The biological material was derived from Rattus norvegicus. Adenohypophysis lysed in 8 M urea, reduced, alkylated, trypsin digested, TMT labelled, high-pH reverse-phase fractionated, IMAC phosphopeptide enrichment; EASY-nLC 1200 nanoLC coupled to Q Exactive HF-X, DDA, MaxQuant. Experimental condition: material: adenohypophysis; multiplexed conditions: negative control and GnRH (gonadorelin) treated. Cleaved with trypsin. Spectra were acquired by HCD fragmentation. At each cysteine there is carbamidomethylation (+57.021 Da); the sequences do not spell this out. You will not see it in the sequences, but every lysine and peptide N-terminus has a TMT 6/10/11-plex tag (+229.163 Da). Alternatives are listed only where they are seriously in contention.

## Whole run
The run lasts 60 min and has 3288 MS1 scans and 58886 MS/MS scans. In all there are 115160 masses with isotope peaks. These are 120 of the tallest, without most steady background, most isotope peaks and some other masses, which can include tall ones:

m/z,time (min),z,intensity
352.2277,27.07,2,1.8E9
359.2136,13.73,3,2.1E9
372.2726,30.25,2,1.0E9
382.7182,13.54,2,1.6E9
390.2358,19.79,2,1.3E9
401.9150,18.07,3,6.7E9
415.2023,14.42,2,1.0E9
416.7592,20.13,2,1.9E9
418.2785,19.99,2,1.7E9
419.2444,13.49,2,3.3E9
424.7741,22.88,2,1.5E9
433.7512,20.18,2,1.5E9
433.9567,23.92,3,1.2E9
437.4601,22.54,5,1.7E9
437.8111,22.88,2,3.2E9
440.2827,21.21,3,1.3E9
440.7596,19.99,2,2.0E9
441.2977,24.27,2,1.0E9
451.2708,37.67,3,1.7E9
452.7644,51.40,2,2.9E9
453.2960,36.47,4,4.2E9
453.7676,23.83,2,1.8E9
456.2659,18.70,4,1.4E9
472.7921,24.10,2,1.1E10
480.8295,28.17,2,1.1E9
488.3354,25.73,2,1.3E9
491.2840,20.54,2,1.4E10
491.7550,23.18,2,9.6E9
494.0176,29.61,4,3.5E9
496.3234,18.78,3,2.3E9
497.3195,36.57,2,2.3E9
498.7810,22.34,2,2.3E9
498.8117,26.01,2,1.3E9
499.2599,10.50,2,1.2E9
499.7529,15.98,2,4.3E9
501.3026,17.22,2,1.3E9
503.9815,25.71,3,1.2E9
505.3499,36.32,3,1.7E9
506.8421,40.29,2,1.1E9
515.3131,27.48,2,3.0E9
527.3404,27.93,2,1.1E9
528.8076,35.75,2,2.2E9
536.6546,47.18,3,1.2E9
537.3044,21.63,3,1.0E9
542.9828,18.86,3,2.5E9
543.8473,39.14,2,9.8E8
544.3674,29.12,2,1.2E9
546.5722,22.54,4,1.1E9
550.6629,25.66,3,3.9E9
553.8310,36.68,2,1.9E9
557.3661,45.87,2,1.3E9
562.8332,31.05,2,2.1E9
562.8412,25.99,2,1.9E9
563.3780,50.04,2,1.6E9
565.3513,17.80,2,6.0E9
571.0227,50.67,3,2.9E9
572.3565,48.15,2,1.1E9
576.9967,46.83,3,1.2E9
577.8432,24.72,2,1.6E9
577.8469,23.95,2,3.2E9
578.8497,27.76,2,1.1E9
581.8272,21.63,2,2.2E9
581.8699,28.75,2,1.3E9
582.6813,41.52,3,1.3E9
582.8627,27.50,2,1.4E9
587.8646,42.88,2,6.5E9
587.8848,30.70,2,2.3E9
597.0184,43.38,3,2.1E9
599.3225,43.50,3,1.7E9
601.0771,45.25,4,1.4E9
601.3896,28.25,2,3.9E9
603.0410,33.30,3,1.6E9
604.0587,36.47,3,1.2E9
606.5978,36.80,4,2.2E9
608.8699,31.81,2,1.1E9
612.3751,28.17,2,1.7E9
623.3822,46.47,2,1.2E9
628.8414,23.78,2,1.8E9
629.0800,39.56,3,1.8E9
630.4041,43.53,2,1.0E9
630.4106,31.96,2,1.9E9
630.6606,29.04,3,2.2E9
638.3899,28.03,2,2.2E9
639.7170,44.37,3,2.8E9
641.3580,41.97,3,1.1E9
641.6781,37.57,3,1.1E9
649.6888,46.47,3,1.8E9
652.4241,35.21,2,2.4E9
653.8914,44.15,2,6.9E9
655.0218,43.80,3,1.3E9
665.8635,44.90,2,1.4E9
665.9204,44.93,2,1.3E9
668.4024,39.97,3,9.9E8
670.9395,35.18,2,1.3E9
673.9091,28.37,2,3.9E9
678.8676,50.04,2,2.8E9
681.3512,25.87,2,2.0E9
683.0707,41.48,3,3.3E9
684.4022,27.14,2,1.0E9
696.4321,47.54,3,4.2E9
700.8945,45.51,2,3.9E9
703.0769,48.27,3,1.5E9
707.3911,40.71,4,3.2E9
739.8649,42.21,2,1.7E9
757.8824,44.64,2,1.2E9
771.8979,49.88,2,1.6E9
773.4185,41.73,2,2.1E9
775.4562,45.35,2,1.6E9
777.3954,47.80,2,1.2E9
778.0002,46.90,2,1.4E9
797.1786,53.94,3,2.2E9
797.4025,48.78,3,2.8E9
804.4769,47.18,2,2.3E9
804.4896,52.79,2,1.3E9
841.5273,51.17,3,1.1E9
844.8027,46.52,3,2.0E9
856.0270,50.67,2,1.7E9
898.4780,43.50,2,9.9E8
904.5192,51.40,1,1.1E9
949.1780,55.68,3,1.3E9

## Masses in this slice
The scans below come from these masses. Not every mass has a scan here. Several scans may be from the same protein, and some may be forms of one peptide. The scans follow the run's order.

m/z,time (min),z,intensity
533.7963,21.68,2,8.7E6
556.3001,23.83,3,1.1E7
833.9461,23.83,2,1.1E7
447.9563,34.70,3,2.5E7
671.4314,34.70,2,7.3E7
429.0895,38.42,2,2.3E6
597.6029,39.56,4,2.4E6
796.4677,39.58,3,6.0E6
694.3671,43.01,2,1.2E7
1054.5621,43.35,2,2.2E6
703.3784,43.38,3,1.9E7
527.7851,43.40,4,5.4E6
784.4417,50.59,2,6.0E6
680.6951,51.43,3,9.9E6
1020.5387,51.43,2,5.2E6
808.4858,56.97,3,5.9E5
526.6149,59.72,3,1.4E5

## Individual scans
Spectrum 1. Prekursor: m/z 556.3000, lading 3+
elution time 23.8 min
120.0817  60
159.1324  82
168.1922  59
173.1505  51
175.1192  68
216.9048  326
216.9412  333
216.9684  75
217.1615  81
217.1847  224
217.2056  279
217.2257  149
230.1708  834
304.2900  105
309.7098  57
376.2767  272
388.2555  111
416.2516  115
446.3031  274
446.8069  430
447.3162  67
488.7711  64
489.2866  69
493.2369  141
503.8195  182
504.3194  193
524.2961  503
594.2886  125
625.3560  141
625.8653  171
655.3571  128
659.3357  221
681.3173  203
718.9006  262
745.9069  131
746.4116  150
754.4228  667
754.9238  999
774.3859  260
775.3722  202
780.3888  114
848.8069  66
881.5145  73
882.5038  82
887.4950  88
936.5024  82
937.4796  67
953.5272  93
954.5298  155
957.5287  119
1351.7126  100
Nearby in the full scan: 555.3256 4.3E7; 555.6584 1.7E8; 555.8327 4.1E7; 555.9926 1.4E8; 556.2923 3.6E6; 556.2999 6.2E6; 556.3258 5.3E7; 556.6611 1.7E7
Plausible peptides:
1. ATSPSTLVSTGSSSR (0.90)
From: Microtubule-associated protein 4 (Map4, Q5M7W5)
Fragment assignments: 175.1192 y1 | 230.1708 cleaved tag | 489.2866 b3 | 493.2369 y5 | 594.2886 y6 | 655.3571 b5-H2O | 681.3173 y7 | 780.3888 y8 | 887.4950 b7

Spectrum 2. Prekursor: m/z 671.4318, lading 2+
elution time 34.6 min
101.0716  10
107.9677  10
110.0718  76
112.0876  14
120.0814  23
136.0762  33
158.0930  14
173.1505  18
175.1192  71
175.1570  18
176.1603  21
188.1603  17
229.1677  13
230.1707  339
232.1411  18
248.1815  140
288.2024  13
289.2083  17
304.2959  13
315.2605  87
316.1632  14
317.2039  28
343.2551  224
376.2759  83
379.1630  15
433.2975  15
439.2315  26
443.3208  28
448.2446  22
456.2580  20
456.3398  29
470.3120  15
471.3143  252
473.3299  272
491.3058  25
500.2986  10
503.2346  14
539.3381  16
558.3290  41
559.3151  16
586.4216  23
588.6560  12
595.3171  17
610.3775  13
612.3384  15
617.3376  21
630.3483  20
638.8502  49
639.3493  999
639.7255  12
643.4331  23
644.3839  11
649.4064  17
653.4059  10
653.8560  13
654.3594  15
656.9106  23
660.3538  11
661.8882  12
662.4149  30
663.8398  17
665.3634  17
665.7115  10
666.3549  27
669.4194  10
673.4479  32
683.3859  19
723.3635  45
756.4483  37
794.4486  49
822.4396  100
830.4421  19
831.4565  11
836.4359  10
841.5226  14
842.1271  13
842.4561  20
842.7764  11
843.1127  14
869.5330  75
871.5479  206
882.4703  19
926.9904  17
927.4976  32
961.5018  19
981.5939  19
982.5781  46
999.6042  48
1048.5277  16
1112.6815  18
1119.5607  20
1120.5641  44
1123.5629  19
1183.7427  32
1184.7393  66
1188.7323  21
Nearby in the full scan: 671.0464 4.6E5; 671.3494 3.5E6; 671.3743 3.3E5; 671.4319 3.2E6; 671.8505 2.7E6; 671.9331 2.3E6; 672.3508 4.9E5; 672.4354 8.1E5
Plausible peptides:
1. IQPTSLPK (0.99)
From: Microtubule-associated protein 4 (Map4, Q5M7W5)
Fragment assignments: 101.0716 imm Q | 230.1707 cleaved tag | 315.2605 a1 | 343.2551 b1 | 376.2759 y1 | 443.3208 a2 | 471.3143 b2 | 473.3299 y2 | 491.3058 y7-H2O++ | 669.4194 b4 | 673.4479 y4 | 756.4483 b5 | 869.5330 b6 | 871.5479 y6 | 981.5939 y7-H2O | 982.5781 y7-NH3 | 999.6042 y7

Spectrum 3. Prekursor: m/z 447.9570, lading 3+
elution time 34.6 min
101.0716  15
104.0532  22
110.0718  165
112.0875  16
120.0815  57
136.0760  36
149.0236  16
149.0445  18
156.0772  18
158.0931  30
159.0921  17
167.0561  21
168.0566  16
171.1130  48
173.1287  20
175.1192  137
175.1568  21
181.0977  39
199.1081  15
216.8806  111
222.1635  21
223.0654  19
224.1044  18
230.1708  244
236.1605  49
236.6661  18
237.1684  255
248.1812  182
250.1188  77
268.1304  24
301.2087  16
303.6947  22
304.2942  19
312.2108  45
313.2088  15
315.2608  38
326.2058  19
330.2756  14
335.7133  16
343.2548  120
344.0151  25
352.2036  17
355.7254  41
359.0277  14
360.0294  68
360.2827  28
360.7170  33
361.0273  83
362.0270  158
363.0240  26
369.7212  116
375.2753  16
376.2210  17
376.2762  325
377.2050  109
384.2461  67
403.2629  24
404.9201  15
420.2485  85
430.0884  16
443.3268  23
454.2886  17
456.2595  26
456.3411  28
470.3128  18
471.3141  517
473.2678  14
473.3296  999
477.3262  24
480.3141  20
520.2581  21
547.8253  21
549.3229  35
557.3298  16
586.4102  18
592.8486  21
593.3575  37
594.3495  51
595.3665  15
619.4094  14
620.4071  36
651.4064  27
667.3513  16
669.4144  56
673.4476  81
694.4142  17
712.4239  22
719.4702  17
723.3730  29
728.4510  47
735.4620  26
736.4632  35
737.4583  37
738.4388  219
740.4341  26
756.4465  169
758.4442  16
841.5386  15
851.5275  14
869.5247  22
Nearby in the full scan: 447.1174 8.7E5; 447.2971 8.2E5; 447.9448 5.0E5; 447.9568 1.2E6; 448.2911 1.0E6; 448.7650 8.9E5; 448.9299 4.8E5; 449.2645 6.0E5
The same neutral mass as scan 2, at another charge and at about the same time. The peaks in common include scan 2's b1, b2, b4, b5, b6, y1, y2 and y4.
Plausible peptides:
1. IQPTSLPK (0.99)
From: Microtubule-associated protein 4 (Map4, Q5M7W5)
Fragment assignments: 101.0716 imm Q | 171.1130 int PT-CO | 181.0977 int PT-H2O | 199.1081 int PT | 230.1708 cleaved tag | 237.1684 y2++ | 315.2608 a1 | 343.2548 b1 | 376.2762 y1 | 454.2886 b2-NH3 | 471.3141 b2 | 473.3296 y2 | 586.4102 y3 | 651.4064 b4-H2O | 669.4144 b4 | 673.4476 y4 | 728.4510 a5 | 738.4388 b5-H2O | 756.4465 b5 | 841.5386 a6 | 851.5275 b6-H2O | 869.5247 b6

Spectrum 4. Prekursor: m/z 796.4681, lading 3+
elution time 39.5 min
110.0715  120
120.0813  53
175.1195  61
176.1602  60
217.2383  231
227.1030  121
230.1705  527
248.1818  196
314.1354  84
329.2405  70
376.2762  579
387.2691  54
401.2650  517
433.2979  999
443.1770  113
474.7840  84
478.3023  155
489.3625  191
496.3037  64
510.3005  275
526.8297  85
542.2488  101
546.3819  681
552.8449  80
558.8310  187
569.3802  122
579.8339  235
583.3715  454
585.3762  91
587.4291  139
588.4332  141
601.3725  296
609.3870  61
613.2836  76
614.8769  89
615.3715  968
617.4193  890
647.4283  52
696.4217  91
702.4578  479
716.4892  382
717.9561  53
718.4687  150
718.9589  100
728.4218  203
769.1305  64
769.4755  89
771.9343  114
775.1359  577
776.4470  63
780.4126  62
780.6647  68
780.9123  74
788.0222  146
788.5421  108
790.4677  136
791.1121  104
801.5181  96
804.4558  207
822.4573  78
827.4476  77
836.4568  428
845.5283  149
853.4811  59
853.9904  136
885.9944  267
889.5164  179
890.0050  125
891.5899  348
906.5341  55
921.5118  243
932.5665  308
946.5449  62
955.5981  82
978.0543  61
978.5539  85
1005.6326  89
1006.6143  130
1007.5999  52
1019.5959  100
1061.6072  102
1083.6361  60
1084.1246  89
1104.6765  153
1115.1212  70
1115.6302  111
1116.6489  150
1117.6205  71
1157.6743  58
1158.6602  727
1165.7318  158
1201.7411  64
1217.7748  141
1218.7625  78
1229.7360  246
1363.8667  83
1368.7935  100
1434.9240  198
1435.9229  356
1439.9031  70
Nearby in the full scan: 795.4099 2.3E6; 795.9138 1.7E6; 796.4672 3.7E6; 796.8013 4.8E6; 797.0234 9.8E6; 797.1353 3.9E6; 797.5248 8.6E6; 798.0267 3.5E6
Plausible peptides:
1. VKDM(+15.99)APLPESEVALGK (0.99)
From: Microtubule-associated protein 4 (Map4, Q5M7W5)
Fragment assignments: 227.1030 int PE | 230.1705 cleaved tag | 314.1354 int PES | 329.2405 b1 | 376.2762 y1 | 401.2650 b3++ | 433.2979 y2 | 443.1770 int PESE | 474.7840 b4++ | 510.3005 b5++ | 542.2488 int PESEV | 546.3819 y3 | 558.8310 b6++ | 579.8339 y9++ | 613.2836 int PESEVA | 615.3715 b7++ | 617.4193 y4 | 716.4892 y5 | 728.4218 b9++ | 771.9343 b10++ | 775.1359 prec-CH4SO+++ | 790.4677 prec-H2O+++ | 801.5181 b3 | 827.4476 b11-H2O++ | 836.4568 b11++ | 845.5283 y6 | 885.9944 b12++ | 921.5118 b13++ | 932.5665 y7 | 955.5981 b5-CH4SO | 978.0543 b14++ | 978.5539 b14++ 13C | 1019.5959 b5 | 1061.6072 y8 | 1116.6489 b6 | 1158.6602 y9 | 1165.7318 b7-CH4SO | 1201.7411 a7 | 1229.7360 b7 | 1368.7935 y11

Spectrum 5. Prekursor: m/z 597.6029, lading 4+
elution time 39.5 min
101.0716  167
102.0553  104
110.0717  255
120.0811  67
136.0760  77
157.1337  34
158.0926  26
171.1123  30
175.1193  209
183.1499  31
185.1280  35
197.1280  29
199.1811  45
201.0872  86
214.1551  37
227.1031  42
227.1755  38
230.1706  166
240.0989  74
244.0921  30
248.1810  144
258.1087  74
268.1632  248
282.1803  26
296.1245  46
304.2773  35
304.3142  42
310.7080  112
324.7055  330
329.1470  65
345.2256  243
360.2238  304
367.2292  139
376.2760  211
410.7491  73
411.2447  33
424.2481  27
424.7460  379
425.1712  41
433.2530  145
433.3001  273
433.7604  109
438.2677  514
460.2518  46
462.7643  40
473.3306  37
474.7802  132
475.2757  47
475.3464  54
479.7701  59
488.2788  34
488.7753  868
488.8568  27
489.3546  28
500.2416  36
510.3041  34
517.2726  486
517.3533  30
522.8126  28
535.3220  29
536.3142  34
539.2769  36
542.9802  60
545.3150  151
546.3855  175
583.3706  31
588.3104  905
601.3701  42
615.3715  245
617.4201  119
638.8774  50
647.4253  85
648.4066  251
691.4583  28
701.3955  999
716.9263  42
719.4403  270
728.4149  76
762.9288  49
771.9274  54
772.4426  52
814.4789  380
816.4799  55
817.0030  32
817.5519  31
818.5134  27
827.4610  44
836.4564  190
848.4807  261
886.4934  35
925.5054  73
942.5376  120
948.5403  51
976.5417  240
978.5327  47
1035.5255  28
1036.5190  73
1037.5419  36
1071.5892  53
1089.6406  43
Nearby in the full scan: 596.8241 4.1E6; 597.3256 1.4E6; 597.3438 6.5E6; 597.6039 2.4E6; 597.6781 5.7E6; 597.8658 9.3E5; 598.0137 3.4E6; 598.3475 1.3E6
The same neutral mass as scan 4, in a different charge state and at about the same time. Recurring here: scan 4's b7++, b9++, b10++, b11++, y1, y2, y3 and y4.
Plausible peptides:
1. VKDM(+15.99)APLPESEVALGK (0.90)
From: Microtubule-associated protein 4 (Map4, Q5M7W5)
Fragment assignments: 102.0553 imm E | 230.1706 cleaved tag | 376.2760 y1 | 433.3001 y2 | 474.7802 b4++ | 510.3041 b5++ | 546.3855 y3 | 615.3715 b7++ | 617.4201 y4 | 728.4149 b9++ | 762.9288 b10-H2O++ | 771.9274 b10++ | 827.4610 b11-H2O++ | 836.4564 b11++ | 948.5403 b4
Probable second peptide in the scan: HAPLAEQILAGDAVR [z=3] - 175.1193 y1 | 345.2256 y3 | 438.2677 b2 | 460.2518 y4 | 517.2726 y5 | 535.3220 b3 | 588.3104 y6 | 648.4066 b4 | 701.3955 y7 | 719.4403 b5 | 814.4789 y8 | 848.4807 b6 | 942.5376 y9 | 976.5417 b7

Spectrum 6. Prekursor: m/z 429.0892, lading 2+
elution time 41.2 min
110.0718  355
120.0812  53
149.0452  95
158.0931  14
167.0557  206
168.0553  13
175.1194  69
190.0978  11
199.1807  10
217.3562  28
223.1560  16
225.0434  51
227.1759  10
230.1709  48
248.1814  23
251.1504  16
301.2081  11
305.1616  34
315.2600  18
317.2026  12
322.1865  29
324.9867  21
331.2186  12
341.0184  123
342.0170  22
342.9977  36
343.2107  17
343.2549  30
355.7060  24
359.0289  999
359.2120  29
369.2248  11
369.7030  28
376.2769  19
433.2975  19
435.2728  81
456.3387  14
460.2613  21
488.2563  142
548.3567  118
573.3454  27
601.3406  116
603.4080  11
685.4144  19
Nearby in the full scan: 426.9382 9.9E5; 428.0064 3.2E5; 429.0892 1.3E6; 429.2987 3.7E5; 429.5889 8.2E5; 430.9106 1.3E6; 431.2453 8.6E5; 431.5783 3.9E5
Plausible peptides: no confident match

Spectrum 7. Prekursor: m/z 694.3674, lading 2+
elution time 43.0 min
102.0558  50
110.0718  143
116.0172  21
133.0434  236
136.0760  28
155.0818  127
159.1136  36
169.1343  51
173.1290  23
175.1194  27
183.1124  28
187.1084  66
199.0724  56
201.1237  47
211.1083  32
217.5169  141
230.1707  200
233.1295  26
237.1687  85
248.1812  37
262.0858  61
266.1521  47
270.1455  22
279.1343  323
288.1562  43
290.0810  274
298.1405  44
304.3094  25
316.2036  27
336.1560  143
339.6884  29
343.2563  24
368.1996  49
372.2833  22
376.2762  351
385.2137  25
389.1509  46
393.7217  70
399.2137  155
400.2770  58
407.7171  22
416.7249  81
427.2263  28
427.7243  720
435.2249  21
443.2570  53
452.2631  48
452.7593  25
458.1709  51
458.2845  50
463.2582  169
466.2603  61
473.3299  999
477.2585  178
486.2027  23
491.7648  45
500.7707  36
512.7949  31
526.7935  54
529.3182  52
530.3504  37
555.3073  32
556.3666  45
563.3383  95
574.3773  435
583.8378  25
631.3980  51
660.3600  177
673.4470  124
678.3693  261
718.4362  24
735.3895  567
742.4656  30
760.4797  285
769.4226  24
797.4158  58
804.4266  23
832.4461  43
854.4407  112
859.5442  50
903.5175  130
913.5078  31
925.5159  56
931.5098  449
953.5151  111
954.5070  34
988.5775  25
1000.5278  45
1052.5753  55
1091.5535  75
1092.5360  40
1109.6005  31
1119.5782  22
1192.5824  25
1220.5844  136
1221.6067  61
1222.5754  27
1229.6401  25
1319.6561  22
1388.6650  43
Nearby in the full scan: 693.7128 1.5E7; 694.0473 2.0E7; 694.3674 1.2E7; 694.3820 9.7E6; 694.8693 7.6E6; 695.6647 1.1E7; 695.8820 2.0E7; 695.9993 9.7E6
Plausible peptides:
1. IDAMHGVVGPY (0.99)
From: Phosphoglucomutase-1 (Pgm1, P38652)
Fragment assignments: 110.0718 imm H | 136.0760 imm Y | 230.1707 cleaved tag | 279.1343 y2 | 336.1560 y3 | 343.2563 b1 | 399.2137 b5++ | 427.7243 b6++ | 435.2249 y4 | 458.2845 b2 | 477.2585 b7++ | 526.7935 b8++ | 529.3182 b3 | 555.3073 b9++ | 660.3600 b4 | 769.4226 a5 | 797.4158 b5 | 854.4407 b6 | 925.5159 a7 | 953.5151 b7 | 1052.5753 b8 | 1109.6005 b9

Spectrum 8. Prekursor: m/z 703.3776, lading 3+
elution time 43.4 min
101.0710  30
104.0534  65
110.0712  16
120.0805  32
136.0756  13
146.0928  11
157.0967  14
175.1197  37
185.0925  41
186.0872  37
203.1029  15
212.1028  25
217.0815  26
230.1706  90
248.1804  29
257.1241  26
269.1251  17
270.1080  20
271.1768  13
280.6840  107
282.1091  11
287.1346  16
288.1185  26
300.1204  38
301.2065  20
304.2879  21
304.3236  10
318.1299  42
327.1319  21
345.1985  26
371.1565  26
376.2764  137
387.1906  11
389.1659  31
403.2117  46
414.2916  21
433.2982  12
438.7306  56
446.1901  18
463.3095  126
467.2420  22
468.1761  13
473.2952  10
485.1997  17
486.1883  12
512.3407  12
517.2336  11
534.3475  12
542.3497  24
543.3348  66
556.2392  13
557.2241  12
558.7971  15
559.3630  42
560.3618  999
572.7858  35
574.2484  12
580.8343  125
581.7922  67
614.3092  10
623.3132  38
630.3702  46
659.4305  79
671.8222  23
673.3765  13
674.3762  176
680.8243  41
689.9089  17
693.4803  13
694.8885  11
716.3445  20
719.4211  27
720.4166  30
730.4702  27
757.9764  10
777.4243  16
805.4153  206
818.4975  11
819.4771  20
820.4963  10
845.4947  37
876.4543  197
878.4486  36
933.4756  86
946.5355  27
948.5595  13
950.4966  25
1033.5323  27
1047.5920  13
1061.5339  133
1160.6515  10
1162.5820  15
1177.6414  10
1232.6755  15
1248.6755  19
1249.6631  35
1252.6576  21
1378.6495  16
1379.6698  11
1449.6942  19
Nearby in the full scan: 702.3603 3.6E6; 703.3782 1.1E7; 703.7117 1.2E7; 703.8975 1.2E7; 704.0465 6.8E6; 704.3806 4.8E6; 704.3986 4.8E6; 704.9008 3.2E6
Plausible peptides:
1. ALEMMAGQTTDAVPSK (0.99)
From: Microtubule-associated protein 4 (Map4, Q5M7W5)
Fragment assignments: 101.0710 imm Q | 104.0534 imm M | 157.0967 int PS-CO | 185.0925 int PS | 186.0872 int GQ | 203.1029 int TT | 217.0815 int TD | 230.1706 cleaved tag | 257.1241 int AGQ | 269.1251 int GQT-H2O | 270.1080 int TDA-H2O | 280.6840 y3++ | 287.1346 int GQT | 288.1185 int TDA | 300.1204 int TTD-H2O | 301.2065 b1 | 318.1299 int TTD | 376.2764 y1 | 387.1906 int TDAV | 389.1659 int TTDA | 414.2916 b2 | 446.1901 int QTTD | 463.3095 y2 | 542.3497 y3-H2O | 543.3348 b3 | 560.3618 y3 | 659.4305 y4 | 674.3762 b4 | 730.4702 y5 | 777.4243 a5 | 805.4153 b5 | 845.4947 y6 | 876.4543 b6 | 933.4756 b7 | 946.5355 y7 | 1033.5323 a8 | 1047.5920 y8 | 1061.5339 b8 | 1162.5820 b9 | 1232.6755 y10 | 1378.6495 b11 | 1449.6942 b12

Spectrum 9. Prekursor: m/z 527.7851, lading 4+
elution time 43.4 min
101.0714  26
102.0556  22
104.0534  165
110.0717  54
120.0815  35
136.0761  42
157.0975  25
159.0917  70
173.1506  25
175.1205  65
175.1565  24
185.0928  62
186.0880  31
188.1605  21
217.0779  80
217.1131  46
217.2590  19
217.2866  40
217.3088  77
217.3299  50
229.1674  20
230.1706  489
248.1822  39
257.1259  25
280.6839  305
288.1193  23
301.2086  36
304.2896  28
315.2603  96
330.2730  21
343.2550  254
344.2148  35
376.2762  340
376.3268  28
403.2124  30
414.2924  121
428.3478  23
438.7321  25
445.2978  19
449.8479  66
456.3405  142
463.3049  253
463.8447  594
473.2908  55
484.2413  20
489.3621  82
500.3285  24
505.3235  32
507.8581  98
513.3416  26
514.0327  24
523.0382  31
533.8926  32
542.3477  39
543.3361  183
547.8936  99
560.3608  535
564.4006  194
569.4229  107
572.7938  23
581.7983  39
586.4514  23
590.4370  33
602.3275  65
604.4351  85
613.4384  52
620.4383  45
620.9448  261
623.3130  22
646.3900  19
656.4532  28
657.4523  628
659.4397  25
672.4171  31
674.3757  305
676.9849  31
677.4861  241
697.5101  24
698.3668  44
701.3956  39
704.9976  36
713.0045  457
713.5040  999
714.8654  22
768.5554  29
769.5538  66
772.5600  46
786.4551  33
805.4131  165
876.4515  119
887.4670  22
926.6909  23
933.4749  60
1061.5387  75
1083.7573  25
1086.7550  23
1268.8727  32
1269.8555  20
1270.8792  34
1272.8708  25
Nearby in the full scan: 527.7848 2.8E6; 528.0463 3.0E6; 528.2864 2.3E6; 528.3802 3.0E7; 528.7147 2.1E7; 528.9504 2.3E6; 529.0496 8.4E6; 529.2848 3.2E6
The same neutral mass as scan 8, in a different charge state and at about the same time. Recurring here: scan 8's b5, b6, b7, b8, y1, y2, y3 and y3++.
Plausible peptides:
1. ALEMMAGQTTDAVPSK (0.99)
From: Microtubule-associated protein 4 (Map4, Q5M7W5)
Fragment assignments: 101.0714 imm Q | 102.0556 imm E | 104.0534 imm M | 230.1706 cleaved tag | 257.1259 int AGQ | 280.6839 y3++ | 288.1193 int TDA | 301.2086 b1 | 376.2762 y1 | 414.2924 b2 | 445.2978 y2-H2O | 463.3049 y2 | 542.3477 y3-H2O | 543.3361 b3 | 560.3608 y3 | 674.3757 b4 | 805.4131 b5 | 876.4515 b6 | 933.4749 b7 | 1061.5387 b8

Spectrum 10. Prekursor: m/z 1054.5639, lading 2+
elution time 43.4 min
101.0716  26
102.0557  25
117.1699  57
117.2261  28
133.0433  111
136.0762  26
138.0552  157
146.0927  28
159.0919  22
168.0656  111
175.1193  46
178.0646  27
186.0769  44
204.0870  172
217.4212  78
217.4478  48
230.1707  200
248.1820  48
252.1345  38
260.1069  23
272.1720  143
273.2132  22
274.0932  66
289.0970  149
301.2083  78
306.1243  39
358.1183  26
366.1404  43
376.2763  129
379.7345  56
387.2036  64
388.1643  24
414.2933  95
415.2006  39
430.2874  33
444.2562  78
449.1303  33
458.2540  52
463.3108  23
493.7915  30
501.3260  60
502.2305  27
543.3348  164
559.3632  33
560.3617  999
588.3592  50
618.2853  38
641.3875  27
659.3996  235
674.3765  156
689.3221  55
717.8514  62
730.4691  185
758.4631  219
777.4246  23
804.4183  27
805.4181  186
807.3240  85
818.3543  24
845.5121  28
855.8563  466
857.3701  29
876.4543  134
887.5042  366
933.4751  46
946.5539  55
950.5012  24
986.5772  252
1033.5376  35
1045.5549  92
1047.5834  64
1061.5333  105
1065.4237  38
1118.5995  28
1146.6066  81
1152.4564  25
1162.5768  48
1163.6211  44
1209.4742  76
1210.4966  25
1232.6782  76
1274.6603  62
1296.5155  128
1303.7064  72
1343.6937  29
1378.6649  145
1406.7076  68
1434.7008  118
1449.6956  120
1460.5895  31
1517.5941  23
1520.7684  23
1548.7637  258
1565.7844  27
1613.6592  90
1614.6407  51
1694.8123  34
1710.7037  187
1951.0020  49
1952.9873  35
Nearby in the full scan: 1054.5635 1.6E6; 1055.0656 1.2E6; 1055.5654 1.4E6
The same neutral mass as scan 9, in a different charge state and at about the same time. Recurring here: that scan's b4, b5, b6, b7, b8, y1, y2 and y3.
Plausible peptides:
1. ALEMMAGQTTDAVPSK (0.99)
From: Microtubule-associated protein 4 (Map4, Q5M7W5)
Fragment assignments: 101.0716 imm Q | 102.0557 imm E | 230.1707 cleaved tag | 260.1069 int MAG | 273.2132 a1 | 301.2083 b1 | 376.2763 y1 | 388.1643 int MAGQ | 414.2933 b2 | 463.3108 y2 | 543.3348 b3 | 560.3617 y3 | 674.3765 b4 | 730.4691 y5 | 777.4246 a5 | 805.4181 b5 | 876.4543 b6 | 933.4751 b7 | 1033.5376 a8 | 1045.5549 prec-H2O++ | 1047.5834 y8 | 1061.5333 b8 | 1162.5768 b9 | 1232.6782 y10 | 1303.7064 y11 | 1378.6649 b11 | 1449.6956 b12 | 1520.7684 a13 | 1548.7637 b13 | 1565.7844 y13

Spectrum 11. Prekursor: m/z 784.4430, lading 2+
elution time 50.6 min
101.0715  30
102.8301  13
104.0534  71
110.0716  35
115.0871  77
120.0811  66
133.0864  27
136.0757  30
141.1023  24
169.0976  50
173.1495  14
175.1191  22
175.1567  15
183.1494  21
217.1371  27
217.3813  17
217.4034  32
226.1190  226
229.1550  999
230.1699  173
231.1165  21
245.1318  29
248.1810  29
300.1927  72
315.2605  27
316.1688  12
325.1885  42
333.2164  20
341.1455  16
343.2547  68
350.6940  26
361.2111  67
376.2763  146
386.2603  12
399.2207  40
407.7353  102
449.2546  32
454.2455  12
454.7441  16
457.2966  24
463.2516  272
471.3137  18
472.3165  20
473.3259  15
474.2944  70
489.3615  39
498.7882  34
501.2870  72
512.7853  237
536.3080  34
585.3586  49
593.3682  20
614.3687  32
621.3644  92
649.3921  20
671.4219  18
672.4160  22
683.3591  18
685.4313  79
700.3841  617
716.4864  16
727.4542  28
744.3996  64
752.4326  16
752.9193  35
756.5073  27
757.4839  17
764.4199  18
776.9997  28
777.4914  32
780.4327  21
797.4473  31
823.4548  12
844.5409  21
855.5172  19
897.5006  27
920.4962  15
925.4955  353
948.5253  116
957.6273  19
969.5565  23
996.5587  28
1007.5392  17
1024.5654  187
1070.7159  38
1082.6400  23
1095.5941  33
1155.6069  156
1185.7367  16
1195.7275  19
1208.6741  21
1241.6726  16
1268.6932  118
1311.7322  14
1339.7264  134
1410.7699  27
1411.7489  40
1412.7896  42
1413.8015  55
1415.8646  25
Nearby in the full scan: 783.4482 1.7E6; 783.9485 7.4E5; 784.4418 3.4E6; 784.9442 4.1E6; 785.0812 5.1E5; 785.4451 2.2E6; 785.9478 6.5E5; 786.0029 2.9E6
Plausible peptides:
1. INQDPQVMLAPL (0.99)
From: Phosphoglucomutase-1 (Pgm1, P38652)
Fragment assignments: 101.0715 imm Q | 104.0534 imm M | 141.1023 int AP-CO | 169.0976 int AP | 217.1371 int ML-CO | 226.1190 int PQ | 229.1550 y2 | 230.1699 cleaved tag | 231.1165 int VM | 245.1318 int ML | 300.1927 y3 | 315.2605 a1 | 316.1688 int MLA | 325.1885 int PQV | 341.1455 int QDP | 343.2547 b1 | 457.2966 b2 | 585.3586 b3 | 683.3591 b4-NH3 | 700.3841 b4 | 897.5006 a6 | 925.4955 b6 | 1007.5392 b7-NH3 | 1024.5654 b7 | 1155.6069 b8 | 1268.6932 b9 | 1311.7322 a10 | 1339.7264 b10

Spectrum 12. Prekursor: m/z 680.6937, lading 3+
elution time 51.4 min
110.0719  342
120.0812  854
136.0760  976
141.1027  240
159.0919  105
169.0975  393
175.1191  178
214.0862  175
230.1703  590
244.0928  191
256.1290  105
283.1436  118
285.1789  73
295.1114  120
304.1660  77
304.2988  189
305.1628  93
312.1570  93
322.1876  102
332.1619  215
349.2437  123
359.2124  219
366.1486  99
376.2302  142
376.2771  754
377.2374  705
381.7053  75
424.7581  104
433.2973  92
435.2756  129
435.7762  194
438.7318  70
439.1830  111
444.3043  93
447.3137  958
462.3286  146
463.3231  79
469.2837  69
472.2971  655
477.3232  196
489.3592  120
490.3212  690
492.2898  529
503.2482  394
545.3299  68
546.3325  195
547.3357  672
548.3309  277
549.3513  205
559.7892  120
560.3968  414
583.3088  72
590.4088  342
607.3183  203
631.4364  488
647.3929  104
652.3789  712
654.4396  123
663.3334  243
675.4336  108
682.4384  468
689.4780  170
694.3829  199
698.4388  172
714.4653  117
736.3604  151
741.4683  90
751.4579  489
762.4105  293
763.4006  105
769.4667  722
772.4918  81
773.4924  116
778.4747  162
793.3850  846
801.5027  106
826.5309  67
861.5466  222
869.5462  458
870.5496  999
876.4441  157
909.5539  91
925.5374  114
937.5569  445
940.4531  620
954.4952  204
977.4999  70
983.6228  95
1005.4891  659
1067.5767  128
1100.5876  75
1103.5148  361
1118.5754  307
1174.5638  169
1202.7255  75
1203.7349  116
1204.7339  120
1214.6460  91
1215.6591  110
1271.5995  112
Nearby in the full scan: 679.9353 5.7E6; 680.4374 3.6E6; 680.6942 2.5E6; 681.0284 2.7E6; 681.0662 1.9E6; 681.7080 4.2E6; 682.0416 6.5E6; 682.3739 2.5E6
Plausible peptides:
1. ELPLSPAYFGEDGIFR (0.99)
From: Pre-B-cell leukemia transcription factor-interacting protein 1 (Pbxip1, A2VD12)
Fragment assignments: 120.0812 imm F | 136.0760 imm Y | 175.1191 y1 | 230.1703 cleaved tag | 256.1290 int SPA | 304.1660 y5++ | 305.1628 y2-NH3 | 322.1876 y2 | 332.1619 int PAY | 359.2124 b1 | 435.2756 y3 | 444.3043 a2 | 472.2971 b2 | 492.2898 y4 | 607.3183 y5 | 654.4396 a4 | 682.4384 b4 | 736.3604 y6 | 741.4683 a5 | 751.4579 b5-H2O | 769.4667 b5 | 793.3850 y7 | 937.5569 b7 | 940.4531 y8 | 1103.5148 y9 | 1174.5638 y10 | 1271.5995 y11

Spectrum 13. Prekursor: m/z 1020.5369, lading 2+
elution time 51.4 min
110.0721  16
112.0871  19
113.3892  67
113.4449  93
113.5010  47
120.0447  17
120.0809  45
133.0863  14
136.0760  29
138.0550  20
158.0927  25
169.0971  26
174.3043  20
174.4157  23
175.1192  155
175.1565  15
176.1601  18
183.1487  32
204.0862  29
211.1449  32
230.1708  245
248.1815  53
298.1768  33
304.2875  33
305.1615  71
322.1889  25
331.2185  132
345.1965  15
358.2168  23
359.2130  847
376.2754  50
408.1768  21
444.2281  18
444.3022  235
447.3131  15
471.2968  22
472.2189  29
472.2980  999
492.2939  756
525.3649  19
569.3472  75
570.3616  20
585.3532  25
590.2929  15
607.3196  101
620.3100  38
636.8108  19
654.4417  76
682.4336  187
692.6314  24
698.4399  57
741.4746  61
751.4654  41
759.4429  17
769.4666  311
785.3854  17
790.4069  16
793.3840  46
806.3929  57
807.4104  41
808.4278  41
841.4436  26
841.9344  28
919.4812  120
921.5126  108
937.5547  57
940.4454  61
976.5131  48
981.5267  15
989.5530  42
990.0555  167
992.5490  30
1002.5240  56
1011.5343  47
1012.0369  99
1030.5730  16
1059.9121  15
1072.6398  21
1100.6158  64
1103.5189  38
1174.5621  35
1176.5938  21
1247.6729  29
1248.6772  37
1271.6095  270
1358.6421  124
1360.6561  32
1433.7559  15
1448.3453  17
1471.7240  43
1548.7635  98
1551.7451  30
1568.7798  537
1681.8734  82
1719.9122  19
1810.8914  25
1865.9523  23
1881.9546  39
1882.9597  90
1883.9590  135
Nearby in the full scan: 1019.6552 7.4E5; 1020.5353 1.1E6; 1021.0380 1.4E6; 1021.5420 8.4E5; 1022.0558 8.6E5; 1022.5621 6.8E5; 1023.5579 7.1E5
Same neutral mass as scan 12, at another charge and at about the same time. The peaks in common include that scan's y2, y4, y5, y7, y8, y9, y10 and y11.
Plausible peptides:
1. ELPLSPAYFGEDGIFR (0.99)
From: Pre-B-cell leukemia transcription factor-interacting protein 1 (Pbxip1, A2VD12)
Fragment assignments: 112.0871 imm R-NH3 | 120.0809 imm F | 136.0760 imm Y | 158.0927 y1-NH3 | 169.0971 int PA | 175.1192 y1 | 183.1487 int LP-CO | 211.1449 int LP | 230.1708 cleaved tag | 298.1768 int PLS | 305.1615 y2-NH3 | 322.1889 y2 | 331.2185 a1 | 359.2130 b1 | 444.3022 a2 | 472.2980 b2 | 492.2939 y4 | 569.3472 b3 | 590.2929 y5-NH3 | 607.3196 y5 | 654.4417 a4 | 682.4336 b4 | 741.4746 a5 | 751.4654 b5-H2O | 769.4666 b5 | 793.3840 y7 | 841.4436 y15++ | 937.5547 b7 | 940.4454 y8 | 1011.5343 prec-H2O++ | 1012.0369 prec-NH3++ | 1100.6158 b8 | 1103.5189 y9 | 1174.5621 y10 | 1247.6729 b9 | 1248.6772 b9 13C | 1271.6095 y11 | 1358.6421 y12 | 1433.7559 b11 | 1471.7240 y13 | 1548.7635 b12 | 1551.7451 y14-NH3 | 1568.7798 y14 | 1681.8734 y15 | 1865.9523 b15

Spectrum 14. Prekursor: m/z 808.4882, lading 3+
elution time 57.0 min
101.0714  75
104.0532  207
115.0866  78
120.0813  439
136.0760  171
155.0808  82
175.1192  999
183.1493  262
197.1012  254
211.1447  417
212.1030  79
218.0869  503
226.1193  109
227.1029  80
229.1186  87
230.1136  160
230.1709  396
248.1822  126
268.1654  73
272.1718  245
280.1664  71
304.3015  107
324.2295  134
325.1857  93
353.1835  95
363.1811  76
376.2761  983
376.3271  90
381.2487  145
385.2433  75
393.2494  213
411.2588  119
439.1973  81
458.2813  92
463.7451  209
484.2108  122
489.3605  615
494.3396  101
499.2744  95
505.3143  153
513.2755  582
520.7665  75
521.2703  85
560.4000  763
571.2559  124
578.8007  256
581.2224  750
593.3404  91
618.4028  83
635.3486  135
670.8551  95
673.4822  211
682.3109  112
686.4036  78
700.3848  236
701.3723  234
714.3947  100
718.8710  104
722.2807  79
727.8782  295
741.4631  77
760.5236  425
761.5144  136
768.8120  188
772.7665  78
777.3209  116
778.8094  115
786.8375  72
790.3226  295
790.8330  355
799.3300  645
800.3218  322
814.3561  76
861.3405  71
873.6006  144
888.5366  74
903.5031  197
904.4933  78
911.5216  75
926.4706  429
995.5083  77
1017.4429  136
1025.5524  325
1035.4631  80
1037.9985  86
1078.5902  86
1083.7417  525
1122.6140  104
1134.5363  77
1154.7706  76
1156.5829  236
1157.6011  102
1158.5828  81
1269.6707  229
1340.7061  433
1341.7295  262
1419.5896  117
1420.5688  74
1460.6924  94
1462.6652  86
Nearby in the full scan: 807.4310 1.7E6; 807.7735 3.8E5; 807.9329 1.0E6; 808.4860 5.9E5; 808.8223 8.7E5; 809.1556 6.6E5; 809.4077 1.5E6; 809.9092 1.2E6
Plausible peptides:
1. IN(+0.98)QDPQVMLAPLISIALK (0.95)
From: Phosphoglucomutase-1 (Pgm1, P38652)
Fragment assignments: 101.0714 imm Q | 104.0532 imm M | 230.1709 cleaved tag | 324.2295 int PLI | 325.1857 int PQV | 376.2761 y1 | 385.2433 int ISIA | 411.2588 int PLIS | 458.2813 b2 | 489.3605 y2 | 560.4000 y3 | 673.4822 y4 | 701.3723 b4 | 760.5236 y5 | 873.6006 y6 | 926.4706 b6 | 1025.5524 b7 | 1083.7417 y8 | 1154.7706 y9 | 1156.5829 b8 | 1269.6707 b9 | 1340.7061 b10

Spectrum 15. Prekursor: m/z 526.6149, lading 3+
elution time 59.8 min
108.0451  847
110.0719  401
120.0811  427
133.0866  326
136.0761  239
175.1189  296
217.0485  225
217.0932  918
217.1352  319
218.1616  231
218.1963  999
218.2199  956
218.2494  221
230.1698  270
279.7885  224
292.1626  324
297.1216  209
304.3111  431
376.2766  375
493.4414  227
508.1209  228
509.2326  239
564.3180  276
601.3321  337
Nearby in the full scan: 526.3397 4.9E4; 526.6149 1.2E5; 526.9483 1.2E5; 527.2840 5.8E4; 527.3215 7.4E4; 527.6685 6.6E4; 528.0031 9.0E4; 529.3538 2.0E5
Plausible peptides: none found

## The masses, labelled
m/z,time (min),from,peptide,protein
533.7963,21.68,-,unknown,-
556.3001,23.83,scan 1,ATSPSTLVSTGSSSR,Map4
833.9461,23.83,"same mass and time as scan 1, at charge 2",ATSPSTLVSTGSSSR,Map4
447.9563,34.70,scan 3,IQPTSLPK,Map4
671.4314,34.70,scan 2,IQPTSLPK,Map4
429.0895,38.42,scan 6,unknown,-
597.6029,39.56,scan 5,VKDM(+15.99)APLPESEVALGK,Map4
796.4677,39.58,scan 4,VKDM(+15.99)APLPESEVALGK,Map4
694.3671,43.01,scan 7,IDAMHGVVGPY,Pgm1
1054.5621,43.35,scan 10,ALEMMAGQTTDAVPSK,Map4
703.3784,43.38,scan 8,ALEMMAGQTTDAVPSK,Map4
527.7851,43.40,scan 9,ALEMMAGQTTDAVPSK,Map4
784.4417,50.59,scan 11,INQDPQVMLAPL,Pgm1
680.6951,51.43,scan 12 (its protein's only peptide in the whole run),ELPLSPAYFGEDGIFR,Pbxip1 (rests on one peptide)
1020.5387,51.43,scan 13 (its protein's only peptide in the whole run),ELPLSPAYFGEDGIFR,Pbxip1 (rests on one peptide)
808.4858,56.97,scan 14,IN(+0.98)QDPQVMLAPLISIALK,Pgm1
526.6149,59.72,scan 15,unknown,-

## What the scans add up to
- Scans 1, 2, 3, 4, 5, 8, 9 and 10: 4 peptides of Microtubule-associated protein 4 (Map4, Q5M7W5). These scans cover residues 240-255, 474-489, 691-698 and 784-798 of its 1057 residues.
- Scans 7, 11 and 14: 3 peptides of Phosphoglucomutase-1 (Pgm1, P38652). These scans cover residues 222-232 and 528-545 of its 562 residues.